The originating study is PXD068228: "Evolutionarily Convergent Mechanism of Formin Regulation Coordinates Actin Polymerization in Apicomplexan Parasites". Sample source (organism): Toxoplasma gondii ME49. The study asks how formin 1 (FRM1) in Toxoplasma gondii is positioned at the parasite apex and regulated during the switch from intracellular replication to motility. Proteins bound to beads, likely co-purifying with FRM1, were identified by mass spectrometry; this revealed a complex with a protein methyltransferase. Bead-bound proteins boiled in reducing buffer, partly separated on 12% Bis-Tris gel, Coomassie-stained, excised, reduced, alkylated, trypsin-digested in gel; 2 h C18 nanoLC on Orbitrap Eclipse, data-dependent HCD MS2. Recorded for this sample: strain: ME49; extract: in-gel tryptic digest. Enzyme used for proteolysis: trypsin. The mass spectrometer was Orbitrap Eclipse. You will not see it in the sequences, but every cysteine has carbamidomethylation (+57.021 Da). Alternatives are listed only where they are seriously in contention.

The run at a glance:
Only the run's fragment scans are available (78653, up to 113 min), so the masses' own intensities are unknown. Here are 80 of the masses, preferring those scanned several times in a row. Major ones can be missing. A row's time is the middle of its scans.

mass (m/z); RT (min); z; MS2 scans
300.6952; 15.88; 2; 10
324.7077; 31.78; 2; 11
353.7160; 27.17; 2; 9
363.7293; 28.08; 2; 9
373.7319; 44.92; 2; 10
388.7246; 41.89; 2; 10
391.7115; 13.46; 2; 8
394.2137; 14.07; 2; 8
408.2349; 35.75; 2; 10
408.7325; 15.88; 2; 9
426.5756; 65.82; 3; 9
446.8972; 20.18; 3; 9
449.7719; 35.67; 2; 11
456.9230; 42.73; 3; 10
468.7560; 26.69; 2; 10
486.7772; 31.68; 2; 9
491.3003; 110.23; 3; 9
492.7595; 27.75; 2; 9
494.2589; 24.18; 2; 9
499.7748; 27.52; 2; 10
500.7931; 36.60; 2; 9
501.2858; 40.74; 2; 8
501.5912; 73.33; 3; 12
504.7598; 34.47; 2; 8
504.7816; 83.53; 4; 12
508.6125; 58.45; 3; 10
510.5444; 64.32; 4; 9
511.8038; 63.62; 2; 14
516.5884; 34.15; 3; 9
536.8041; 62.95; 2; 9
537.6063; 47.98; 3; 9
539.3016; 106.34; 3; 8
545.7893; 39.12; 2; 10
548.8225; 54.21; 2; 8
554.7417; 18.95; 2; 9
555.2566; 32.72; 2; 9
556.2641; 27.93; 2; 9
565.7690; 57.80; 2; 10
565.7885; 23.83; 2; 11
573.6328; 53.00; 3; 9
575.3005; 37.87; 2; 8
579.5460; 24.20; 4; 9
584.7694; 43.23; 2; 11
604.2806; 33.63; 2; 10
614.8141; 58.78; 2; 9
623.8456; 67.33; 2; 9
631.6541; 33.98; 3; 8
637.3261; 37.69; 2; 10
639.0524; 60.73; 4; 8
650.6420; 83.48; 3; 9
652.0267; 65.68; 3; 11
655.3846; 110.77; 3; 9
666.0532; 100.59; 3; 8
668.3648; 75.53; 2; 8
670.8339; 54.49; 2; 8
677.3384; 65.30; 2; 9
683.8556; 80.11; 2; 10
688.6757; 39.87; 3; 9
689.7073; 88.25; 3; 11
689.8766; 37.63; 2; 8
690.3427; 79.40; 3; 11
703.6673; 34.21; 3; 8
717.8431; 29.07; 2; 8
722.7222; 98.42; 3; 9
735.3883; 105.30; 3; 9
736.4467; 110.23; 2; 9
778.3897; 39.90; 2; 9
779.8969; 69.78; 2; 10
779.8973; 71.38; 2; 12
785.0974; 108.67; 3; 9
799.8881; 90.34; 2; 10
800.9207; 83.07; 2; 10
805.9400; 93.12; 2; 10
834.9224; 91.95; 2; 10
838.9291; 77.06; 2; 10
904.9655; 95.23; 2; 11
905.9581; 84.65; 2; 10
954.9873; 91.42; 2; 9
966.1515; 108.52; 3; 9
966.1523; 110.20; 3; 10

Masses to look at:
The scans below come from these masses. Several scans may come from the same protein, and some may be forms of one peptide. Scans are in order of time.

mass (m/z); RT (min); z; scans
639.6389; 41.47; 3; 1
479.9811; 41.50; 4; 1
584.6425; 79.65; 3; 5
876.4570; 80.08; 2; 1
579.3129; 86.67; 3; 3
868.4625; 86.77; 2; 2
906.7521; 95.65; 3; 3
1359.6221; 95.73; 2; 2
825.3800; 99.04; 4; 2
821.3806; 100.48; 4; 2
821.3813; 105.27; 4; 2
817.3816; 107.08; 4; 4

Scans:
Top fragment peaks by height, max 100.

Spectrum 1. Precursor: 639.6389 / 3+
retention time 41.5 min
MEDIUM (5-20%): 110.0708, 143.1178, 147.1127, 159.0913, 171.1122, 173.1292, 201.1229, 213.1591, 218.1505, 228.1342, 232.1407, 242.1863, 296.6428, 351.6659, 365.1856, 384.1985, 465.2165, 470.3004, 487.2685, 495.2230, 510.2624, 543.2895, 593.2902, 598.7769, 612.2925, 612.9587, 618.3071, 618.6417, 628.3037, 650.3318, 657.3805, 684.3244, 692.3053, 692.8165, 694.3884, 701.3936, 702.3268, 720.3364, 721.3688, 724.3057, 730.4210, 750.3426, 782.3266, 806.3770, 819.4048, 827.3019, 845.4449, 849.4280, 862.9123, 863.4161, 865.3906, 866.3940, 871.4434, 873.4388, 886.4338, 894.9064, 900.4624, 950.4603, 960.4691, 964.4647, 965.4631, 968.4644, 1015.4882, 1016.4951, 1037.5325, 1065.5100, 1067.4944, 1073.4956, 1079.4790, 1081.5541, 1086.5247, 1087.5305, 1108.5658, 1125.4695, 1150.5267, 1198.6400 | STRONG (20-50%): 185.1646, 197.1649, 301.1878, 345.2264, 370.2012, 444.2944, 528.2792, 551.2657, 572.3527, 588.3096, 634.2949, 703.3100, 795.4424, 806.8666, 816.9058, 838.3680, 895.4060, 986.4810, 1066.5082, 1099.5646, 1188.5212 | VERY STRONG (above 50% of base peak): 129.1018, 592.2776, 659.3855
Ranking: {"KILDCHADDQAVWM[+15.9949]AK": "99%"}
Protein: Uncharacterized protein (TGME49_313380, A0A125YKB4)
Ions assigned: 110.0708 (Imm-H); 129.1018 (y1-H2O); 147.1127 (y1); 159.0913 (Imm-W); 201.1229 (y2-NH3); 218.1505 (y2); 242.1863 (b2); 301.1878 (y3-CH4SO); 365.1856 (y3); 384.1985 (b6++); 470.3004 (b4); 487.2685 (y4-CH4SO); 551.2657 (y4); 598.7769 (b10++); 618.3071 (p-CH4SO+++); 618.6417 (p-CH4SO+++ M+1); 634.2949 (b11++); 650.3318 (y5); 692.3053 (y12-CH4SO++); 721.3688 (y6); 724.3057 (y12++); 838.3680 (y14++); 849.4280 (y7); 862.9123 (y15-CH4SO++); 863.4161 (y15-CH4SO++ M+1); 894.9064 (y15++); 900.4624 (y8-CH4SO); 964.4647 (y8); 965.4631 (y8 M+1); 1015.4882 (y9-CH4SO); 1016.4951 (y9-CH4SO M+1); 1079.4790 (y9); 1086.5247 (y10-CH4SO); 1087.5305 (y10-CH4SO M+1); 1150.5267 (y10)

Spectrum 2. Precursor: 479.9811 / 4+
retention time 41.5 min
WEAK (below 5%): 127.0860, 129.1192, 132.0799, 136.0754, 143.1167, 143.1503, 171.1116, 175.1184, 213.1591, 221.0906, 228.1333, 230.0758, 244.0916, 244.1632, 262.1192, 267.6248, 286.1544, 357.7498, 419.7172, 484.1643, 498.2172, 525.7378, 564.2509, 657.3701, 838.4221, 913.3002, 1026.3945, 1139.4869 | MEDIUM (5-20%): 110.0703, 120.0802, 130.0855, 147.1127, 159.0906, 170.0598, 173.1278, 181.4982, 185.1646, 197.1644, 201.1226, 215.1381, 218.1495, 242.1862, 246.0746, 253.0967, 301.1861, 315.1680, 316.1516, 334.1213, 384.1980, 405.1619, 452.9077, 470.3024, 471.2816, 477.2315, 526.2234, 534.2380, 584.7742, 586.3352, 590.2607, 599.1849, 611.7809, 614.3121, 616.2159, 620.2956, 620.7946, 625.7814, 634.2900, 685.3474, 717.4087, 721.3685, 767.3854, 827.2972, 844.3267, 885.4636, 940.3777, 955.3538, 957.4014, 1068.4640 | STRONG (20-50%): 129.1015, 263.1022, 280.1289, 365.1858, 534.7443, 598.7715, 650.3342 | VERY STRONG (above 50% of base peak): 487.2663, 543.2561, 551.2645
The same neutral mass as scan 1, at another charge and at about the same time. Shared peaks include scan 1's b10++, b11++, y1, y2, y3, y4, y5 and y6.
Ranking: {"KILDCHADDQAVWM[+15.9949]AK": "99%"}
Protein: Uncharacterized protein (TGME49_313380, A0A125YKB4)
Ions assigned: 110.0703 (Imm-H); 129.1015 (y1-H2O); 130.0855 (y1-NH3); 143.1167 (internal AV-CO); 147.1127 (y1); 159.0906 (Imm-W); 171.1116 (internal AV); 201.1226 (y2-NH3); 218.1495 (y2); 242.1862 (b2); 244.0916 (internal DQ); 267.6248 (y4-NH3++); 286.1544 (internal VW); 301.1861 (y3-CH4SO); 334.1213 (internal WM[+15.9949]); 365.1858 (y3); 384.1980 (b6++); 405.1619 (internal WM[+15.9949]A); 419.7172 (b7++); 470.3024 (b4); 477.2315 (b8++); 484.1643 (internal DCHA); 487.2663 (y4-CH4SO); 525.7378 (b9-H2O++); 526.2234 (b9-NH3++); 534.2380 (y4-NH3); 534.7443 (b9++); 551.2645 (y4); 586.3352 (y5-CH4SO); 590.2607 (b10-NH3++); 598.7715 (b10++); 625.7814 (b11-NH3++); 634.2900 (b11++); 650.3342 (y5); 657.3701 (y6-CH4SO); 721.3685 (y6); 767.3854 (b6); 838.4221 (b7)

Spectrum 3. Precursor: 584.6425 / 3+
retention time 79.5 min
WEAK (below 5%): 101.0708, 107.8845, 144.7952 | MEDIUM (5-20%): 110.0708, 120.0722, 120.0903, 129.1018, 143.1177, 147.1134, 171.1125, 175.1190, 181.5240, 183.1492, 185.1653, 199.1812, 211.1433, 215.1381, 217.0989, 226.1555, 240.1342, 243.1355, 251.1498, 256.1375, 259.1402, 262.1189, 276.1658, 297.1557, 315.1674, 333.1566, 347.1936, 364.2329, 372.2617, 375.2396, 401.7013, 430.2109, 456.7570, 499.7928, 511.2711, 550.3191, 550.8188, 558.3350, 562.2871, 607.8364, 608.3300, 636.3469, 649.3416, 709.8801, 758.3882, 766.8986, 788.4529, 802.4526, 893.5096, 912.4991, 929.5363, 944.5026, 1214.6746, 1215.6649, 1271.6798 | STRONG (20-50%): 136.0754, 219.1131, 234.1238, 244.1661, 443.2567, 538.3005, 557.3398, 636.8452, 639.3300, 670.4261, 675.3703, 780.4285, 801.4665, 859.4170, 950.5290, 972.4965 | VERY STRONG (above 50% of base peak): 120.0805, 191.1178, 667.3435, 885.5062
Ranking: {"HLLM[+15.9949]QYGLIEYVTR": "99%"}
Protein: Uncharacterized protein (TGME49_313380, A0A125YKB4)
Ions assigned: 101.0708 (Imm-Q); 110.0708 (Imm-H); 136.0754 (Imm-Y); 175.1190 (y1); 251.1498 (b2); 256.1375 (b4++); 259.1402 (y2-NH3); 276.1658 (y2); 364.2329 (b3); 375.2396 (y3); 401.7013 (b6++); 430.2109 (b7++); 511.2711 (b4); 538.3005 (y4); 639.3300 (b5); 649.3416 (y5-H2O); 667.3435 (y5); 780.4285 (y6); 859.4170 (b7); 893.5096 (y7); 944.5026 (a8); 950.5290 (y8); 972.4965 (b8)

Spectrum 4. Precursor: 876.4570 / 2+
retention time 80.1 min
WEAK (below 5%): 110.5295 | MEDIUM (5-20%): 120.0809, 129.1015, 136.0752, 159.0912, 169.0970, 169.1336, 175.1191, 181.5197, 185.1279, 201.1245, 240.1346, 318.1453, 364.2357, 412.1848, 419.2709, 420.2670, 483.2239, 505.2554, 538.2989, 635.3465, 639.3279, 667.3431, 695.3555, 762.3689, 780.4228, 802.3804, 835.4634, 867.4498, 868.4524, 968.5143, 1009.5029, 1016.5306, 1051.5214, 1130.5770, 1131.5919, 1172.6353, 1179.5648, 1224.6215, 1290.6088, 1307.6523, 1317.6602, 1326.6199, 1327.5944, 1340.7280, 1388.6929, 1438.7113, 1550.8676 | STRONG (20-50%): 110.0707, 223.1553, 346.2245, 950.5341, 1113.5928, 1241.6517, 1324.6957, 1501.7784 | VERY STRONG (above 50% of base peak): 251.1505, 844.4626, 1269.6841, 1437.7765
Same neutral mass as scan 3, in a different charge state. Shared peaks include scan 3's b2, b3, b5, y1, y4, y5, y6 and y8.
Ranking: {"HLLM[+15.9949]QYGLIEYVTR": "90%"}
Protein: Uncharacterized protein (TGME49_313380, A0A125YKB4)
Ions assigned: 110.0707 (Imm-H); 136.0752 (Imm-Y); 175.1191 (y1); 201.1245 (internal VT); 223.1553 (a2); 251.1505 (b2); 346.2245 (b3-H2O); 364.2357 (b3); 538.2989 (y4); 639.3279 (b5); 667.3431 (y5); 780.4228 (y6); 844.4626 (p-CH4SO++); 867.4498 (p-H2O++); 950.5341 (y8); 1113.5928 (y9); 1224.6215 (y10-NH3); 1241.6517 (y10); 1324.6957 (y11-CH4SO); 1388.6929 (y11); 1437.7765 (y12-CH4SO); 1501.7784 (y12); 1550.8676 (y13-CH4SO)

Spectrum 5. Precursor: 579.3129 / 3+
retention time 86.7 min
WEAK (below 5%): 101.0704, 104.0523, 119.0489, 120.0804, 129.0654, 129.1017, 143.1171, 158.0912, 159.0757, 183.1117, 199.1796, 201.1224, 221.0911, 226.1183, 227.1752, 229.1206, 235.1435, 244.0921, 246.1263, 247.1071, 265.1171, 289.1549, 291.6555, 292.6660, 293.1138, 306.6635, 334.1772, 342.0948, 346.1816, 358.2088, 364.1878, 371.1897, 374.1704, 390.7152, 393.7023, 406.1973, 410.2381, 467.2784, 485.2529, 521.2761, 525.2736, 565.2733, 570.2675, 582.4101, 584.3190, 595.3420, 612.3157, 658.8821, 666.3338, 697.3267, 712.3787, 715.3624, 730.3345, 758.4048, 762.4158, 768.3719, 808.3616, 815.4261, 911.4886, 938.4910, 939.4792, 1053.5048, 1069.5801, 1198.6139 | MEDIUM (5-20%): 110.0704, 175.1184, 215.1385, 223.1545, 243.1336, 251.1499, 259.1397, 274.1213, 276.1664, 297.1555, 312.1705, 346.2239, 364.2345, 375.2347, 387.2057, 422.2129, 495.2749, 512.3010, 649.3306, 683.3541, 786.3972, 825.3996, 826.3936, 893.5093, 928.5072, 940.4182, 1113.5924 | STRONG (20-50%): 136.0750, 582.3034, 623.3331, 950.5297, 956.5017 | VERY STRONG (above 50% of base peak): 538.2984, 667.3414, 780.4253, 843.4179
Relative to scan 4, the neutral mass is about 15.98 Da lighter. Shared peaks include that scan's b2, b3, y1, y4, y5, y6, y8 and y9. Shifted by that mass: that scan's b5 to 623.3331.
Ranking: {"HLLMQYGLIEYVTR": "99%"}
Protein: Uncharacterized protein (TGME49_313380, A0A125YKB4)
Ions assigned: 101.0704 (Imm-Q); 104.0523 (Imm-M); 110.0704 (Imm-H); 136.0750 (Imm-Y); 158.0912 (y1-NH3); 175.1184 (y1); 183.1117 (internal VT-H2O); 199.1796 (internal LL-CO); 201.1224 (internal VT); 215.1385 (internal IE-CO); 221.0911 (internal YG); 223.1545 (a2); 227.1752 (internal LL); 243.1336 (internal IE); 251.1499 (b2); 259.1397 (y2-NH3); 265.1171 (internal EY-CO); 276.1664 (y2); 293.1138 (internal EY); 312.1705 (b5++); 334.1772 (y5++); 346.2239 (b3-H2O); 358.2088 (y3-NH3); 364.1878 (internal YVT); 364.2345 (b3); 375.2347 (y3); 390.7152 (y6++); 393.7023 (b6++); 406.1973 (internal IEY); 422.2129 (b7++); 467.2784 (a4); 495.2749 (b4); 521.2761 (y4-NH3); 538.2984 (y4); 595.3420 (a5); 623.3331 (b5); 649.3306 (y5-H2O); 667.3414 (y5); 758.4048 (a6); 762.4158 (y6-H2O); 780.4253 (y6); 786.3972 (b6); 815.4261 (a7); 825.3996 (b7-H2O); 826.3936 (b7-NH3); 843.4179 (b7); 893.5093 (y7); 928.5072 (a8); 938.4910 (b8-H2O); 939.4792 (b8-NH3); 950.5297 (y8); 956.5017 (b8); 1069.5801 (b9); 1113.5924 (y9)
Probable co-eluting peptide: CLIPQAIDQDPYFR [z=3] - 274.1213 (b2); 387.2057 (b3); 485.2529 (y3); 582.3034 (y4); 612.3157 (b5); 683.3541 (b6); 697.3267 (y5); 940.4182 (y7); 1053.5048 (y8)

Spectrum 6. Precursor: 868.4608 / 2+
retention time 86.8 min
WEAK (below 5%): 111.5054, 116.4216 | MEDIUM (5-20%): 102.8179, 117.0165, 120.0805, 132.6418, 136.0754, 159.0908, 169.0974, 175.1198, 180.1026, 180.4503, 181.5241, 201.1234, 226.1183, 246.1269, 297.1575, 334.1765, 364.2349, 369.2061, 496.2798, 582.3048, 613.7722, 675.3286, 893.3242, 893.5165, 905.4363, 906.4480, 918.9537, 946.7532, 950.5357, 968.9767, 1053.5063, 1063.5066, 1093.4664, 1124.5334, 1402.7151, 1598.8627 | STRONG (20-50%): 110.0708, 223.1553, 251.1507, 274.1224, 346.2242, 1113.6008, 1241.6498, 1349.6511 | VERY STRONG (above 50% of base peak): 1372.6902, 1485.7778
The same neutral mass as scan 5, at another charge and at about the same time. Shared peaks include that scan's b2, b3, y1, y7, y8 and y9.
Ranking: {"HLLMQYGLIEYVTR": "99%"}
Protein: Uncharacterized protein (TGME49_313380, A0A125YKB4)
Ions assigned: 110.0708 (Imm-H); 136.0754 (Imm-Y); 175.1198 (y1); 201.1234 (internal VT); 223.1553 (a2); 251.1507 (b2); 334.1765 (internal YGL); 346.2242 (b3-H2O); 364.2349 (b3); 893.5165 (y7); 950.5357 (y8); 1113.6008 (y9); 1241.6498 (y10); 1372.6902 (y11); 1485.7778 (y12); 1598.8627 (y13)
Probable co-eluting peptide: CLIPQAIDQDPYFR [z=2] - 274.1224 (b2); 582.3048 (y4); 1053.5063 (y8); 1124.5334 (y9); 1349.6511 (y11)

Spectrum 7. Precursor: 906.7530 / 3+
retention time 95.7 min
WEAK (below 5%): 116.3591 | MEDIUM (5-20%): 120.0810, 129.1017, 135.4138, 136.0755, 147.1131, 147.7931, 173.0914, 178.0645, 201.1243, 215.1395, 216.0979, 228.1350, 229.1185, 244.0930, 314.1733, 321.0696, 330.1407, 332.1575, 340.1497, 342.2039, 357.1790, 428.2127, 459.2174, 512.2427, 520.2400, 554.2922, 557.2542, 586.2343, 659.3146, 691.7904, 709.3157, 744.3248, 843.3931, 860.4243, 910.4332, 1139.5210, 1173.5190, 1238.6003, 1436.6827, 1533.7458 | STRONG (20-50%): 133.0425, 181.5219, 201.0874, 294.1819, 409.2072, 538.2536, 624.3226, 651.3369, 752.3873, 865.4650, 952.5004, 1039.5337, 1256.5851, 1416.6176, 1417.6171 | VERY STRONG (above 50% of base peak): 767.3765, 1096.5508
Ranking: {"AELNEFGVNTGGLCCGSSLTLEDFK": "99%"}
Protein: Uncharacterized protein (TGME49_313380, A0A125YKB4)
Ions assigned: 120.0810 (Imm-F); 129.1017 (y1-H2O); 133.0425 (Imm-C(cam)); 147.1131 (y1); 173.0914 (a2); 201.0874 (b2); 201.1243 (internal SL); 215.1395 (internal LT); 216.0979 (internal NT); 228.1350 (internal LN); 244.0930 (internal NE); 294.1819 (y2); 314.1733 (b3); 321.0696 (internal CC); 330.1407 (internal NTGG); 357.1790 (internal ELN); 409.2072 (y3); 428.2127 (b4); 520.2400 (y4-H2O); 538.2536 (y4); 557.2542 (b5); 651.3369 (y5); 744.3248 (b7-NH3); 752.3873 (y6); 843.3931 (b8-NH3); 860.4243 (b8); 865.4650 (y7); 952.5004 (y8); 1039.5337 (y9); 1096.5508 (y10); 1256.5851 (y11); 1416.6176 (y12)
Probable co-eluting peptide: DLLLQDLSAGDASSPAYAYAAPPSLGAGGASDPSHQR [z=4] - 229.1185 (b2); 342.2039 (b3); 624.3226 (y5); 1139.5210 (y12); 1436.6827 (y15); 1533.7458 (y16)

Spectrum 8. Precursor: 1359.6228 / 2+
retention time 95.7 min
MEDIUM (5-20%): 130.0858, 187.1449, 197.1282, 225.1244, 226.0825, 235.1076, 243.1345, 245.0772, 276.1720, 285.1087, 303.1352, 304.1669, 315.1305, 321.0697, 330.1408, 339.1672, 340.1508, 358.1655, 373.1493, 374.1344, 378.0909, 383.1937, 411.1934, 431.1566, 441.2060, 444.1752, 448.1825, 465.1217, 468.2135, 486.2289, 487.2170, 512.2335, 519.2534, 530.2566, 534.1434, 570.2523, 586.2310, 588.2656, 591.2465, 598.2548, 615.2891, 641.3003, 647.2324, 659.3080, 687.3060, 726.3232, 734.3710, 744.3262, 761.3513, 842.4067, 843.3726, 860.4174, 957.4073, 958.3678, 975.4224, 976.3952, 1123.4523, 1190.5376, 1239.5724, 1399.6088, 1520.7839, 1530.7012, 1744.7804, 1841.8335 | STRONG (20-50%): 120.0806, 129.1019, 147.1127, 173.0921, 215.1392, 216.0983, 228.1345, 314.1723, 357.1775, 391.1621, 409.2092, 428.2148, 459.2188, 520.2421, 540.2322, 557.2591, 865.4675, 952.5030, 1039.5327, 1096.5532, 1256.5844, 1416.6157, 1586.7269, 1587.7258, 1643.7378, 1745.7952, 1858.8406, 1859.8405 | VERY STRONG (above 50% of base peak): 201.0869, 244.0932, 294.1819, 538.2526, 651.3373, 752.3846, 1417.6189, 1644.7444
Same neutral mass as scan 7, in a different charge state and at about the same time. Shared peaks include scan 7's y5, y6, y7, y8, y9, y10, y11 and y12.
Ranking: {"AELNEFGVNTGGLCCGSSLTLEDFK": "99%"}
Protein: Uncharacterized protein (TGME49_313380, A0A125YKB4)
Ions assigned: 120.0806 (Imm-F); 129.1019 (y1-H2O); 130.0858 (y1-NH3); 147.1127 (y1); 173.0921 (a2); 187.1449 (internal LT-CO); 197.1282 (internal LT-H2O); 201.0869 (b2); 215.1392 (internal LT); 216.0983 (internal NT); 225.1244 (internal EL-H2O); 226.0825 (internal NE-H2O); 228.1345 (internal LN); 243.1345 (internal EL); 244.0932 (internal NE); 245.0772 (internal ED); 276.1720 (y2-H2O); 294.1819 (y2); 304.1669 (internal FGV); 314.1723 (b3); 321.0697 (internal CC); 330.1408 (internal NTGG); 339.1672 (internal ELN-H2O); 357.1775 (internal ELN); 373.1493 (internal NEF-H2O); 378.0909 (internal CCG); 391.1621 (internal NEF); 409.2092 (y3); 428.2148 (b4); 448.1825 (internal NEFG); 465.1217 (internal CCGS); 520.2421 (y4-H2O); 538.2526 (y4); 540.2322 (b5-NH3); 557.2591 (b5); 651.3373 (y5); 687.3060 (b6-NH3); 734.3710 (y6-H2O); 744.3262 (b7-NH3); 752.3846 (y6); 761.3513 (b7); 842.4067 (b8-H2O); 860.4174 (b8); 865.4675 (y7); 952.5030 (y8); 1039.5327 (y9); 1096.5532 (y10); 1256.5844 (y11); 1416.6157 (y12); 1417.6189 (y12 M+1); 1586.7269 (y14); 1587.7258 (y14 M+1); 1643.7378 (y15); 1644.7444 (y15 M+1); 1744.7804 (y16); 1745.7952 (y16 M+1); 1858.8406 (y17); 1859.8405 (y17 M+1)

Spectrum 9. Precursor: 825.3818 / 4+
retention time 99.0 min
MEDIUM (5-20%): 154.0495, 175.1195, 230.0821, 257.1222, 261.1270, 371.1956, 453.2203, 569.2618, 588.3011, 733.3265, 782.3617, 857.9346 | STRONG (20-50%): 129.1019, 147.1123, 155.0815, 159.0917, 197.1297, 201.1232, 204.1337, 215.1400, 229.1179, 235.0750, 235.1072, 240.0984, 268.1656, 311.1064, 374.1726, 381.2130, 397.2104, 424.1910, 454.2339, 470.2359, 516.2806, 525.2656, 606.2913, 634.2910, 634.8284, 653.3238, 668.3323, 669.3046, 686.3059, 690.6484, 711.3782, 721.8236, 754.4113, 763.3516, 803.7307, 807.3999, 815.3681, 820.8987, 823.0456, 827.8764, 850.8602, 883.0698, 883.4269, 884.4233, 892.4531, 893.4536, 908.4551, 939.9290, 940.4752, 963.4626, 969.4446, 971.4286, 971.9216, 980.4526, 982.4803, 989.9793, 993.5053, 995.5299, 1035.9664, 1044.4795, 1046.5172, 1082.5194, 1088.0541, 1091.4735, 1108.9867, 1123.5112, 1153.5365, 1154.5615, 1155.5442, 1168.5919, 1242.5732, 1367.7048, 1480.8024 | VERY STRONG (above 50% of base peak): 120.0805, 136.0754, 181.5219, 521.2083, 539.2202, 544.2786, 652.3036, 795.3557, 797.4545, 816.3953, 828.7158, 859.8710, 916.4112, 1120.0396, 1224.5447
Ranking: {"EVYM[+15.9949]IYPGLEQQLEM[+15.9949]AFTCHDLQHEGK": "90%"}
Protein: Uncharacterized protein (TGME49_313380, A0A125YKB4)
Ions assigned: 120.0805 (Imm-F); 129.1019 (y1-H2O); 136.0754 (Imm-Y); 147.1123 (y1); 155.0815 (internal PG); 201.1232 (a2); 204.1337 (y2); 229.1179 (b2); 261.1270 (internal M[+15.9949]I); 268.1656 (internal PGL); 311.1064 (internal YM[+15.9949]); 371.1956 (internal LEQ); 374.1726 (b3-H2O); 397.2104 (internal PGLE); 424.1910 (internal YM[+15.9949]I); 470.2359 (y4); 521.2083 (b4-H2O); 525.2656 (internal PGLEQ); 539.2202 (b4); 588.3011 (b5-CH4SO); 634.2910 (b5-H2O); 652.3036 (b5); 653.3238 (internal PGLEQQ); 686.3059 (y11++); 711.3782 (y6); 721.8236 (y12++); 763.3516 (y13-CH4SO++); 795.3557 (y13++); 815.3681 (b6); 828.7158 (y21+++); 850.8602 (y14-H2O++); 859.8710 (y14++); 883.0698 (y22+++); 916.4112 (y15++); 963.4626 (y8); 969.4446 (b8); 971.4286 (y16-H2O++); 971.9216 (y16-NH3++); 980.4526 (y16++); 1035.9664 (y17-NH3++); 1044.4795 (y17++); 1082.5194 (b9); 1108.9867 (y18++); 1123.5112 (y9); 1224.5447 (y10); 1242.5732 (y21++)

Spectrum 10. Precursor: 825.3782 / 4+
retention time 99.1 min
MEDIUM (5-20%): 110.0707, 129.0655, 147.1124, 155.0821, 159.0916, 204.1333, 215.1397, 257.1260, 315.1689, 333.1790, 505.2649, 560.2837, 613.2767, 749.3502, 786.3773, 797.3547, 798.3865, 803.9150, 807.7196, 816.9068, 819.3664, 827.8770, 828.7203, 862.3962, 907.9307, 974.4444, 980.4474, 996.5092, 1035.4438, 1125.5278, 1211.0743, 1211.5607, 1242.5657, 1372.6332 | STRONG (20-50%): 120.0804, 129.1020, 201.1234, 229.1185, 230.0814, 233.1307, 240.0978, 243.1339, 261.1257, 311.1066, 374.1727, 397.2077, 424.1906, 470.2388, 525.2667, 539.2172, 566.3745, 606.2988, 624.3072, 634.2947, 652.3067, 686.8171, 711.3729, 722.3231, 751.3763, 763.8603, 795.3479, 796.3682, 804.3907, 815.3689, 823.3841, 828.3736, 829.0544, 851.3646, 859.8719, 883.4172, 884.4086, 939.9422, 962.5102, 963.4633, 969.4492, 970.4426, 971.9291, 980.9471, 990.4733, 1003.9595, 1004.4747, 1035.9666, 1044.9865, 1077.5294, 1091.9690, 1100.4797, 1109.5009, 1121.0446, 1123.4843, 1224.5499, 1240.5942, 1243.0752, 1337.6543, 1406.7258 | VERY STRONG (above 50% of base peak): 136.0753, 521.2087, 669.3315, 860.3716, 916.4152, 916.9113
Same precursor as scan 9 and at about the same time. The peaks in common include scan 9's y8, y10, y13++, y14++, y15++, y16++, y21++ and y21+++.
Ranking: {"EVYM[+15.9949]IYPGLEQQLEM[+15.9949]AFTCHDLQHEGK": "99%"}
Protein: Uncharacterized protein (TGME49_313380, A0A125YKB4)
Ions assigned: 110.0707 (Imm-H); 120.0804 (Imm-F); 129.1020 (y1-H2O); 136.0753 (Imm-Y); 147.1124 (y1); 201.1234 (a2); 204.1333 (y2); 229.1185 (b2); 315.1689 (y3-H2O); 333.1790 (y3); 374.1727 (b3-H2O); 397.2077 (internal PGLE); 424.1906 (internal YM[+15.9949]I); 470.2388 (y4); 521.2087 (b4-H2O); 525.2667 (internal PGLEQ); 539.2172 (b4); 624.3072 (a5); 634.2947 (b5-H2O); 652.3067 (b5); 711.3729 (y6); 795.3479 (y13++); 796.3682 (y20+++); 797.3547 (b6-H2O); 815.3689 (b6); 827.8770 (y14-CH4SO++); 828.3736 (y14-CH4SO++ M+1); 828.7203 (y21+++); 829.0544 (y21+++ M+1); 851.3646 (y14-NH3++); 859.8719 (y14++); 860.3716 (y14++ M+1); 884.4086 (y15-CH4SO++); 916.4152 (y15++); 916.9113 (y15++ M+1); 963.4633 (y8); 969.4492 (b8); 971.9291 (y16-NH3++); 980.4474 (y16++); 980.9471 (y16++ M+1); 1035.4438 (y17-H2O++); 1035.9666 (y17-NH3++); 1100.4797 (y18-NH3++); 1123.4843 (y9); 1211.5607 (b10); 1224.5499 (y10); 1242.5657 (y21++); 1243.0752 (y21++ M+1)

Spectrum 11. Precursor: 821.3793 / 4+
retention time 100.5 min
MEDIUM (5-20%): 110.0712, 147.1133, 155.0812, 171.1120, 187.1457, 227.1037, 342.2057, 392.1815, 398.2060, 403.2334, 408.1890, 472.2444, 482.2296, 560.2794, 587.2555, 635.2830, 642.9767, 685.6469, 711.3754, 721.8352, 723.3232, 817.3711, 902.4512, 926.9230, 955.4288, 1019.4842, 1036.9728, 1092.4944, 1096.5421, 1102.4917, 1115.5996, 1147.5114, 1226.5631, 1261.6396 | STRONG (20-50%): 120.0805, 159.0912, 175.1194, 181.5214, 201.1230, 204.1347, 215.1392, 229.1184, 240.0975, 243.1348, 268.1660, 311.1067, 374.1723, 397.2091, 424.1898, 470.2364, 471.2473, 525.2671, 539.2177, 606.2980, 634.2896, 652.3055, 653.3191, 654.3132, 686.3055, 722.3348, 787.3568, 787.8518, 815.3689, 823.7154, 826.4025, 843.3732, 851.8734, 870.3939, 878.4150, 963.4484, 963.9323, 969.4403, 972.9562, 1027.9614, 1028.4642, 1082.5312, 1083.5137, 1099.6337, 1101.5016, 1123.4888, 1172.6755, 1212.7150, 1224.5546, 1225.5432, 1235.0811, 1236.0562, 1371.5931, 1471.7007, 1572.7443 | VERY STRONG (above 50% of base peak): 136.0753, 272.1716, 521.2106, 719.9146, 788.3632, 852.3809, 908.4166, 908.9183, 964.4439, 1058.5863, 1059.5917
Against scan 10, the neutral mass is about 16.00 Da lighter. Recurring here: that scan's b8, y1, y2, y4, y6, y8, y9 and y10. Shifted by that mass, divided by the ion's charge: scan 10's y13++ to 787.3568, y14++ to 851.8734, y15++ to 908.4166.
Ranking: {"EVYM[+15.9949]IYPGLEQQLEMAFTCHDLQHEGK": "99%"}
Protein: Uncharacterized protein (TGME49_313380, A0A125YKB4)
Ions assigned: 110.0712 (Imm-H); 120.0805 (Imm-F); 136.0753 (Imm-Y); 147.1133 (y1); 201.1230 (a2); 204.1347 (y2); 229.1184 (b2); 268.1660 (internal PGL); 374.1723 (b3-H2O); 392.1815 (b3); 397.2091 (internal PGLE); 424.1898 (internal YM[+15.9949]I); 470.2364 (y4); 482.2296 (y8++); 521.2106 (b4-H2O); 525.2671 (internal PGLEQ); 539.2177 (b4); 587.2555 (internal YM[+15.9949]IY); 634.2896 (b5-H2O); 652.3055 (b5); 686.3055 (y11++); 711.3754 (y6); 721.8352 (y12++); 722.3348 (y12++ M+1); 787.3568 (y13++); 787.8518 (y13++ M+1); 815.3689 (b6); 826.4025 (y7); 851.8734 (y14++); 852.3809 (y14++ M+1); 908.4166 (y15++); 908.9183 (y15++ M+1); 963.4484 (y8); 963.9323 (y16-NH3++); 964.4439 (y24+++); 969.4403 (b8); 1027.9614 (y17-NH3++); 1028.4642 (y17-NH3++ M+1); 1082.5312 (b9); 1092.4944 (y18-NH3++); 1123.4888 (y9); 1224.5546 (y10); 1225.5432 (y21-H2O++); 1371.5931 (y11)

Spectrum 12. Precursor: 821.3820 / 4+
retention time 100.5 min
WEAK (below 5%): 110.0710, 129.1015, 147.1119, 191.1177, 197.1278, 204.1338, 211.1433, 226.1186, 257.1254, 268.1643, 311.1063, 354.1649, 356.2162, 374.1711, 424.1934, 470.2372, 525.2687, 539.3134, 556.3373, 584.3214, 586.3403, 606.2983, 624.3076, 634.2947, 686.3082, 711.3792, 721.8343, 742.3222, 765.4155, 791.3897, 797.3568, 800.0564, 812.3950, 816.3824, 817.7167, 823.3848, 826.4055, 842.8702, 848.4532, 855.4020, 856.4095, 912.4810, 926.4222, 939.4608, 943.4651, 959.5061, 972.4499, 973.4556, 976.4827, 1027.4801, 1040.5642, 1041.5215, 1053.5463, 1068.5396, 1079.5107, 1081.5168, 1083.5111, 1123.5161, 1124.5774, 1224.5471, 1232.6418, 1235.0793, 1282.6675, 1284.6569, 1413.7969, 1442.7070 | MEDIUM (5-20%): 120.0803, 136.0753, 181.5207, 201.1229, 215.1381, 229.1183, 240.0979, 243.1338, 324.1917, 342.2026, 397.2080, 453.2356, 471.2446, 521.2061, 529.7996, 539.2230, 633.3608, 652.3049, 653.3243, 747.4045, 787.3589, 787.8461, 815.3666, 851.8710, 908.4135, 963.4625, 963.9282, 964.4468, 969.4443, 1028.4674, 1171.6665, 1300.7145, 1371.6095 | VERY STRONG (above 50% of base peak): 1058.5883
The same precursor as scan 11 and at about the same time. Recurring here: scan 11's y10, y11, y11++, y12++, y13++, y14++, y15++ and y24+++.
Ranking: {"EVYM[+15.9949]IYPGLEQQLEMAFTCHDLQHEGK": "99%"}
Protein: Uncharacterized protein (TGME49_313380, A0A125YKB4)
Ions assigned: 110.0710 (Imm-H); 120.0803 (Imm-F); 129.1015 (y1-H2O); 136.0753 (Imm-Y); 147.1119 (y1); 201.1229 (a2); 204.1338 (y2); 229.1183 (b2); 268.1643 (internal PGL); 374.1711 (b3-H2O); 397.2080 (internal PGLE); 424.1934 (internal YM[+15.9949]I); 470.2372 (y4); 521.2061 (b4-H2O); 525.2687 (internal PGLEQ); 539.2230 (b4); 624.3076 (a5); 634.2947 (b5-H2O); 652.3049 (b5); 653.3243 (internal PGLEQQ); 686.3082 (y11++); 711.3792 (y6); 721.8343 (y12++); 787.3589 (y13++); 797.3568 (b6-H2O); 815.3666 (b6); 823.3848 (y21+++); 826.4055 (y7); 842.8702 (y14-H2O++); 851.8710 (y14++); 908.4135 (y15++); 963.4625 (y8); 963.9282 (y16-NH3++); 964.4468 (y24+++); 969.4443 (b8); 972.4499 (y16++); 1027.4801 (y17-H2O++); 1123.5161 (y9); 1224.5471 (y10); 1371.6095 (y11)

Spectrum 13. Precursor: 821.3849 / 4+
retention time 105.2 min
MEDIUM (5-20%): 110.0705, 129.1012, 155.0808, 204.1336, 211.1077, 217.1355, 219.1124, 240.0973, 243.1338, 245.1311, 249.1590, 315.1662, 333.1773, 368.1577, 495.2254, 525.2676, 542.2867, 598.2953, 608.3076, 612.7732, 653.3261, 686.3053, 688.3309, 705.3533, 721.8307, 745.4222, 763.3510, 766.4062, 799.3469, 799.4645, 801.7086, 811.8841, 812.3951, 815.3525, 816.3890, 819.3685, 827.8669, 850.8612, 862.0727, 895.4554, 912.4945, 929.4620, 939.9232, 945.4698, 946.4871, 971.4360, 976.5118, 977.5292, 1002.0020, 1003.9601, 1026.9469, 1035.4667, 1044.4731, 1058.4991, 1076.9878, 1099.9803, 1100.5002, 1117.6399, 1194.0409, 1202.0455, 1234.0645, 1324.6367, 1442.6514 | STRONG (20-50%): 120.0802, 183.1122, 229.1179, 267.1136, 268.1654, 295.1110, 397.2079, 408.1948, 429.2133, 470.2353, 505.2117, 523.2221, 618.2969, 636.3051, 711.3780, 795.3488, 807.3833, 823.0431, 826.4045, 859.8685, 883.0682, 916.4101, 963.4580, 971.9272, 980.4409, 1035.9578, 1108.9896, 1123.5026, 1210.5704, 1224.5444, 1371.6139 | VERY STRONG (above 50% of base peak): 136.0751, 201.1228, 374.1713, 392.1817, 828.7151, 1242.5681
Same precursor as scan 12, but 5 min later. A modification may sit on another residue here, which would move the fragments between the two sites. Recurring here: that scan's y6, y7, y8, y9, y10, y11, y11++ and y12++.
Ranking: {"EVYMIYPGLEQQLEM[+15.9949]AFTCHDLQHEGK": "90%"}
Protein: Uncharacterized protein (TGME49_313380, A0A125YKB4)
Ions assigned: 110.0705 (Imm-H); 120.0802 (Imm-F); 129.1012 (y1-H2O); 136.0751 (Imm-Y); 155.0808 (internal PG); 201.1228 (a2); 204.1336 (y2); 211.1077 (b2-H2O); 217.1355 (internal MI-CO); 219.1124 (internal AF); 229.1179 (b2); 243.1338 (internal LE); 245.1311 (internal MI); 268.1654 (internal PGL); 295.1110 (internal YM); 315.1662 (y3-H2O); 333.1773 (y3); 374.1713 (b3-H2O); 392.1817 (b3); 397.2079 (internal PGLE); 408.1948 (internal YMI); 470.2353 (y4); 495.2254 (a4); 505.2117 (b4-H2O); 523.2221 (b4); 525.2676 (internal PGLEQ); 598.2953 (y5); 608.3076 (a5); 612.7732 (y10++); 618.2969 (b5-H2O); 636.3051 (b5); 653.3261 (internal PGLEQQ); 686.3053 (y11++); 711.3780 (y6); 721.8307 (y12++); 763.3510 (y13-CH4SO++); 795.3488 (y13++); 826.4045 (y7); 827.8669 (y14-CH4SO++); 828.7151 (y21+++); 850.8612 (y14-H2O++); 859.8685 (y14++); 883.0682 (y22+++); 916.4101 (y15++); 963.4580 (y8); 971.4360 (y16-H2O++); 971.9272 (y16-NH3++); 980.4409 (y16++); 1035.4667 (y17-H2O++); 1035.9578 (y17-NH3++); 1044.4731 (y17++); 1076.9878 (y18-CH4SO++); 1099.9803 (y18-H2O++); 1108.9896 (y18++); 1123.5026 (y9); 1194.0409 (y20++); 1210.5704 (y21-CH4SO++); 1224.5444 (y10); 1234.0645 (y21-NH3++); 1242.5681 (y21++); 1371.6139 (y11); 1442.6514 (y12)

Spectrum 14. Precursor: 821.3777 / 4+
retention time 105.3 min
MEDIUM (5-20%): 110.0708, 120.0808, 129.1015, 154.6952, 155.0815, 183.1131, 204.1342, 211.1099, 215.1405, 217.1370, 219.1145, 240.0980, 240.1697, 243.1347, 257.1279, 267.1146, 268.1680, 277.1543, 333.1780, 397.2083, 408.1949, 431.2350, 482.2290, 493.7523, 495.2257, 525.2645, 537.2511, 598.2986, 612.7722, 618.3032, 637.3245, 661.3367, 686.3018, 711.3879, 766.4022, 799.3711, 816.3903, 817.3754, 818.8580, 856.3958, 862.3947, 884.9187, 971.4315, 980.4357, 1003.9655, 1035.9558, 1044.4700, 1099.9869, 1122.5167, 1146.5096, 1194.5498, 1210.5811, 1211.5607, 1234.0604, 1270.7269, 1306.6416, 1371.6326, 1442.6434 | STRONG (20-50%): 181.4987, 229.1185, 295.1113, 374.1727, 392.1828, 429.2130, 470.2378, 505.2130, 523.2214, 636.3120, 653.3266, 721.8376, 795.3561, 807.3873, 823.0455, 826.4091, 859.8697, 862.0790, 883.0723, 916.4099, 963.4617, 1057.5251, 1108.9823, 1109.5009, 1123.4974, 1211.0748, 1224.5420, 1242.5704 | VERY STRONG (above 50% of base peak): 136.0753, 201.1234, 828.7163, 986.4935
Same precursor as scan 11, but 5 min later. A modification may sit on another residue here, which would move the fragments between the two sites. Shared peaks include that scan's y6, y7, y8, y8++, y9, y10, y11++ and y12++.
Ranking: {"EVYMIYPGLEQQLEM[+15.9949]AFTCHDLQHEGK": "99%"}
Protein: Uncharacterized protein (TGME49_313380, A0A125YKB4)
Ions assigned: 110.0708 (Imm-H); 120.0808 (Imm-F); 129.1015 (y1-H2O); 136.0753 (Imm-Y); 155.0815 (internal PG); 201.1234 (a2); 204.1342 (y2); 211.1099 (b2-H2O); 215.1405 (internal LE-CO); 219.1145 (internal AF); 229.1185 (b2); 243.1347 (internal LE); 267.1146 (internal YM-CO); 268.1680 (internal PGL); 277.1543 (internal IY); 295.1113 (internal YM); 333.1780 (y3); 374.1727 (b3-H2O); 392.1828 (b3); 397.2083 (internal PGLE); 408.1949 (internal YMI); 470.2378 (y4); 482.2290 (y8++); 495.2257 (a4); 505.2130 (b4-H2O); 523.2214 (b4); 525.2645 (internal PGLEQ); 598.2986 (y5); 612.7722 (y10++); 618.3032 (b5-H2O); 636.3120 (b5); 653.3266 (internal PGLEQQ); 686.3018 (y11++); 711.3879 (y6); 721.8376 (y12++); 795.3561 (y13++); 799.3711 (b6); 826.4091 (y7); 828.7163 (y21+++); 859.8697 (y14++); 883.0723 (y22+++); 916.4099 (y15++); 963.4617 (y8); 971.4315 (y16-H2O++); 980.4357 (y16++); 1035.9558 (y17-NH3++); 1044.4700 (y17++); 1099.9869 (y18-H2O++); 1108.9823 (y18++); 1123.4974 (y9); 1224.5420 (y10); 1234.0604 (y21-NH3++); 1242.5704 (y21++); 1371.6326 (y11); 1442.6434 (y12)

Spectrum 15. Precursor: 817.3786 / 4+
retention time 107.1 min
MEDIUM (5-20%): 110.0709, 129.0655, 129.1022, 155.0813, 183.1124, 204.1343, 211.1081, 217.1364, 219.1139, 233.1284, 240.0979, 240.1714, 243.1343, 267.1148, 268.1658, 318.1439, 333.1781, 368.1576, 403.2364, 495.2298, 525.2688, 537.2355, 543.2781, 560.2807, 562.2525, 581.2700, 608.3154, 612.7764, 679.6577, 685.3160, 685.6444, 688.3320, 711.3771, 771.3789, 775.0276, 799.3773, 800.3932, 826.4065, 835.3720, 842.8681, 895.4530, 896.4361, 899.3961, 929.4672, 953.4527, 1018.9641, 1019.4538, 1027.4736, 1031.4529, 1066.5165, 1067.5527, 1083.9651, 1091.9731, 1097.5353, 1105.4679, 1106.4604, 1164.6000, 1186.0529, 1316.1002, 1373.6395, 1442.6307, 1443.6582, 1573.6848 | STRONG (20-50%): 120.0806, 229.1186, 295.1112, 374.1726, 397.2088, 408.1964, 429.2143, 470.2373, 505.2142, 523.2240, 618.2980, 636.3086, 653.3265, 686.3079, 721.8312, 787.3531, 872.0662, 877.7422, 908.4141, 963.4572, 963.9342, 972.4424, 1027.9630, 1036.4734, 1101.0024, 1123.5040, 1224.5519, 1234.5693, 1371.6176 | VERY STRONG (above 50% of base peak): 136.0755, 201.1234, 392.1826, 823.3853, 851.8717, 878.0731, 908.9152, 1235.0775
Against scan 14, the neutral mass is about 16.00 Da lighter. Shared peaks include scan 14's y8, y9, y10, y10++, y11, y11++, y12 and y12++. Moved by the same mass, divided by the ion's charge: that scan's y13++ to 787.3531, y14++ to 851.8717, y15++ to 908.4141, y16++ to 972.4424, y17++ to 1036.4734.
Ranking: {"EVYMIYPGLEQQLEMAFTCHDLQHEGK": "99%"}
Protein: Uncharacterized protein (TGME49_313380, A0A125YKB4)
Ions assigned: 110.0709 (Imm-H); 120.0806 (Imm-F); 129.1022 (y1-H2O); 136.0755 (Imm-Y); 155.0813 (internal PG); 201.1234 (a2); 204.1343 (y2); 211.1081 (b2-H2O); 219.1139 (internal AF); 229.1186 (b2); 243.1343 (internal LE); 267.1148 (internal YM-CO); 268.1658 (internal PGL); 295.1112 (internal YM); 318.1439 (internal YPG); 333.1781 (y3); 374.1726 (b3-H2O); 392.1826 (b3); 397.2088 (internal PGLE); 408.1964 (internal YMI); 470.2373 (y4); 495.2298 (a4); 505.2142 (b4-H2O); 523.2240 (b4); 525.2688 (internal PGLEQ); 562.2525 (y9++); 581.2700 (y5-NH3); 608.3154 (a5); 612.7764 (y10++); 618.2980 (b5-H2O); 636.3086 (b5); 653.3265 (internal PGLEQQ); 686.3079 (y11++); 711.3771 (y6); 721.8312 (y12++); 771.3789 (a6); 787.3531 (y13++); 799.3773 (b6); 823.3853 (y21+++); 826.4065 (y7); 842.8681 (y14-H2O++); 851.8717 (y14++); 877.7422 (y22+++); 878.0731 (y22+++ M+1); 896.4361 (b7); 899.3961 (y15-H2O++); 908.4141 (y15++); 908.9152 (y15++ M+1); 953.4527 (b8); 963.4572 (y8); 963.9342 (y16-NH3++); 972.4424 (y16++); 1027.4736 (y17-H2O++); 1027.9630 (y17-NH3++); 1036.4734 (y17++); 1066.5165 (b9); 1091.9731 (y18-H2O++); 1101.0024 (y18++); 1105.4679 (y9-H2O); 1106.4604 (y9-NH3); 1123.5040 (y9); 1186.0529 (y20++); 1224.5519 (y10); 1234.5693 (y21++); 1235.0775 (y21++ M+1); 1316.1002 (y22++); 1371.6176 (y11); 1442.6307 (y12); 1573.6848 (y13)

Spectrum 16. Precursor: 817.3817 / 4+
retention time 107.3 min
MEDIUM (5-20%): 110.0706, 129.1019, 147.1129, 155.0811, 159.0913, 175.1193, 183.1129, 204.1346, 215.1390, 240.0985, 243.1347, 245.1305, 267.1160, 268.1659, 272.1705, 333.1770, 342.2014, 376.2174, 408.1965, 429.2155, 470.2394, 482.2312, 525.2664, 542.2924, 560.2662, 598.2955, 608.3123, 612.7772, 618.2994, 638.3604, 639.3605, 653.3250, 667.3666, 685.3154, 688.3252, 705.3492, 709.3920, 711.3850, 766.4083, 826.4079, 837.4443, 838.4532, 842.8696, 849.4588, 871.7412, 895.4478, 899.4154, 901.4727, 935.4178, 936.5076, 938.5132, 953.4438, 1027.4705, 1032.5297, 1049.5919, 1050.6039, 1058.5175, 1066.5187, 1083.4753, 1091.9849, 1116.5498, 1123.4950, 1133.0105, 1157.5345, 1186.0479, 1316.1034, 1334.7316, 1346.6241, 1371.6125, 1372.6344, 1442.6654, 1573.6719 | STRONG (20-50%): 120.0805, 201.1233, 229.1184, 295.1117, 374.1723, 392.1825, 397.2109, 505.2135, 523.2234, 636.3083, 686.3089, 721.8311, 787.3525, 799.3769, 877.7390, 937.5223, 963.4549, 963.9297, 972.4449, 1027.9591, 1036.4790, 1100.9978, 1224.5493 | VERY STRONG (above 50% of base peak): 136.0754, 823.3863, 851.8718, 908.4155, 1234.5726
The same precursor as scan 15 and at about the same time. Shared peaks include scan 15's y16++, y17++, y18++, y20++, y21++, y21+++, y22++ and y22+++.
Ranking: {"EVYMIYPGLEQQLEMAFTCHDLQHEGK": "99%"}
Protein: Uncharacterized protein (TGME49_313380, A0A125YKB4)
Ions assigned: 110.0706 (Imm-H); 120.0805 (Imm-F); 129.1019 (y1-H2O); 136.0754 (Imm-Y); 147.1129 (y1); 155.0811 (internal PG); 201.1233 (a2); 204.1346 (y2); 215.1390 (internal LE-CO); 229.1184 (b2); 243.1347 (internal LE); 245.1305 (internal MI); 267.1160 (internal YM-CO); 268.1659 (internal PGL); 295.1117 (internal YM); 333.1770 (y3); 374.1723 (b3-H2O); 392.1825 (b3); 397.2109 (internal PGLE); 408.1965 (internal YMI); 470.2394 (y4); 482.2312 (y8++); 505.2135 (b4-H2O); 523.2234 (b4); 525.2664 (internal PGLEQ); 598.2955 (y5); 608.3123 (a5); 612.7772 (y10++); 618.2994 (b5-H2O); 636.3083 (b5); 653.3250 (internal PGLEQQ); 686.3089 (y11++); 711.3850 (y6); 721.8311 (y12++); 787.3525 (y13++); 799.3769 (b6); 823.3863 (y21+++); 826.4079 (y7); 842.8696 (y14-H2O++); 851.8718 (y14++); 877.7390 (y22+++); 899.4154 (y15-H2O++); 908.4155 (y15++); 953.4438 (b8); 963.4549 (y8); 963.9297 (y16-NH3++); 972.4449 (y16++); 1027.4705 (y17-H2O++); 1027.9591 (y17-NH3++); 1036.4790 (y17++); 1066.5187 (b9); 1091.9849 (y18-H2O++); 1100.9978 (y18++); 1123.4950 (y9); 1157.5345 (y19++); 1186.0479 (y20++); 1224.5493 (y10); 1234.5726 (y21++); 1316.1034 (y22++); 1371.6125 (y11); 1372.6344 (y23++); 1442.6654 (y12); 1573.6719 (y13)

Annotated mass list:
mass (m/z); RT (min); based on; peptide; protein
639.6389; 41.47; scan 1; KILDCHADDQAVWM[+15.9949]AK; Uncharacterized protein (A0A125YKB4)
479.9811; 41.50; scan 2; KILDCHADDQAVWM[+15.9949]AK; Uncharacterized protein (A0A125YKB4)
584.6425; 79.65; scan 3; HLLM[+15.9949]QYGLIEYVTR; Uncharacterized protein (A0A125YKB4)
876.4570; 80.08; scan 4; HLLM[+15.9949]QYGLIEYVTR; Uncharacterized protein (A0A125YKB4)
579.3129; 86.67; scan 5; HLLMQYGLIEYVTR; Uncharacterized protein (A0A125YKB4)
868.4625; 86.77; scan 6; HLLMQYGLIEYVTR; Uncharacterized protein (A0A125YKB4)
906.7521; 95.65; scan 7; AELNEFGVNTGGLCCGSSLTLEDFK; Uncharacterized protein (A0A125YKB4)
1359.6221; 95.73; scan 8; AELNEFGVNTGGLCCGSSLTLEDFK; Uncharacterized protein (A0A125YKB4)
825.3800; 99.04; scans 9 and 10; EVYM[+15.9949]IYPGLEQQLEM[+15.9949]AFTCHDLQHEGK; Uncharacterized protein (A0A125YKB4)
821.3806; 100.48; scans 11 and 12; EVYM[+15.9949]IYPGLEQQLEMAFTCHDLQHEGK; Uncharacterized protein (A0A125YKB4)
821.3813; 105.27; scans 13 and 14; EVYMIYPGLEQQLEM[+15.9949]AFTCHDLQHEGK; Uncharacterized protein (A0A125YKB4)
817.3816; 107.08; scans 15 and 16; EVYMIYPGLEQQLEMAFTCHDLQHEGK; Uncharacterized protein (A0A125YKB4)

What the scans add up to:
- Scans 1, 2, 3, 4, 5, 6, 7, 8, 9, 10, 11, 12, 13, 14, 15 and 16: 4 peptides of Uncharacterized protein (TGME49_313380, A0A125YKB4). These scans cover residues 16-42, 54-67, 82-106 and 115-130 of its 274 residues.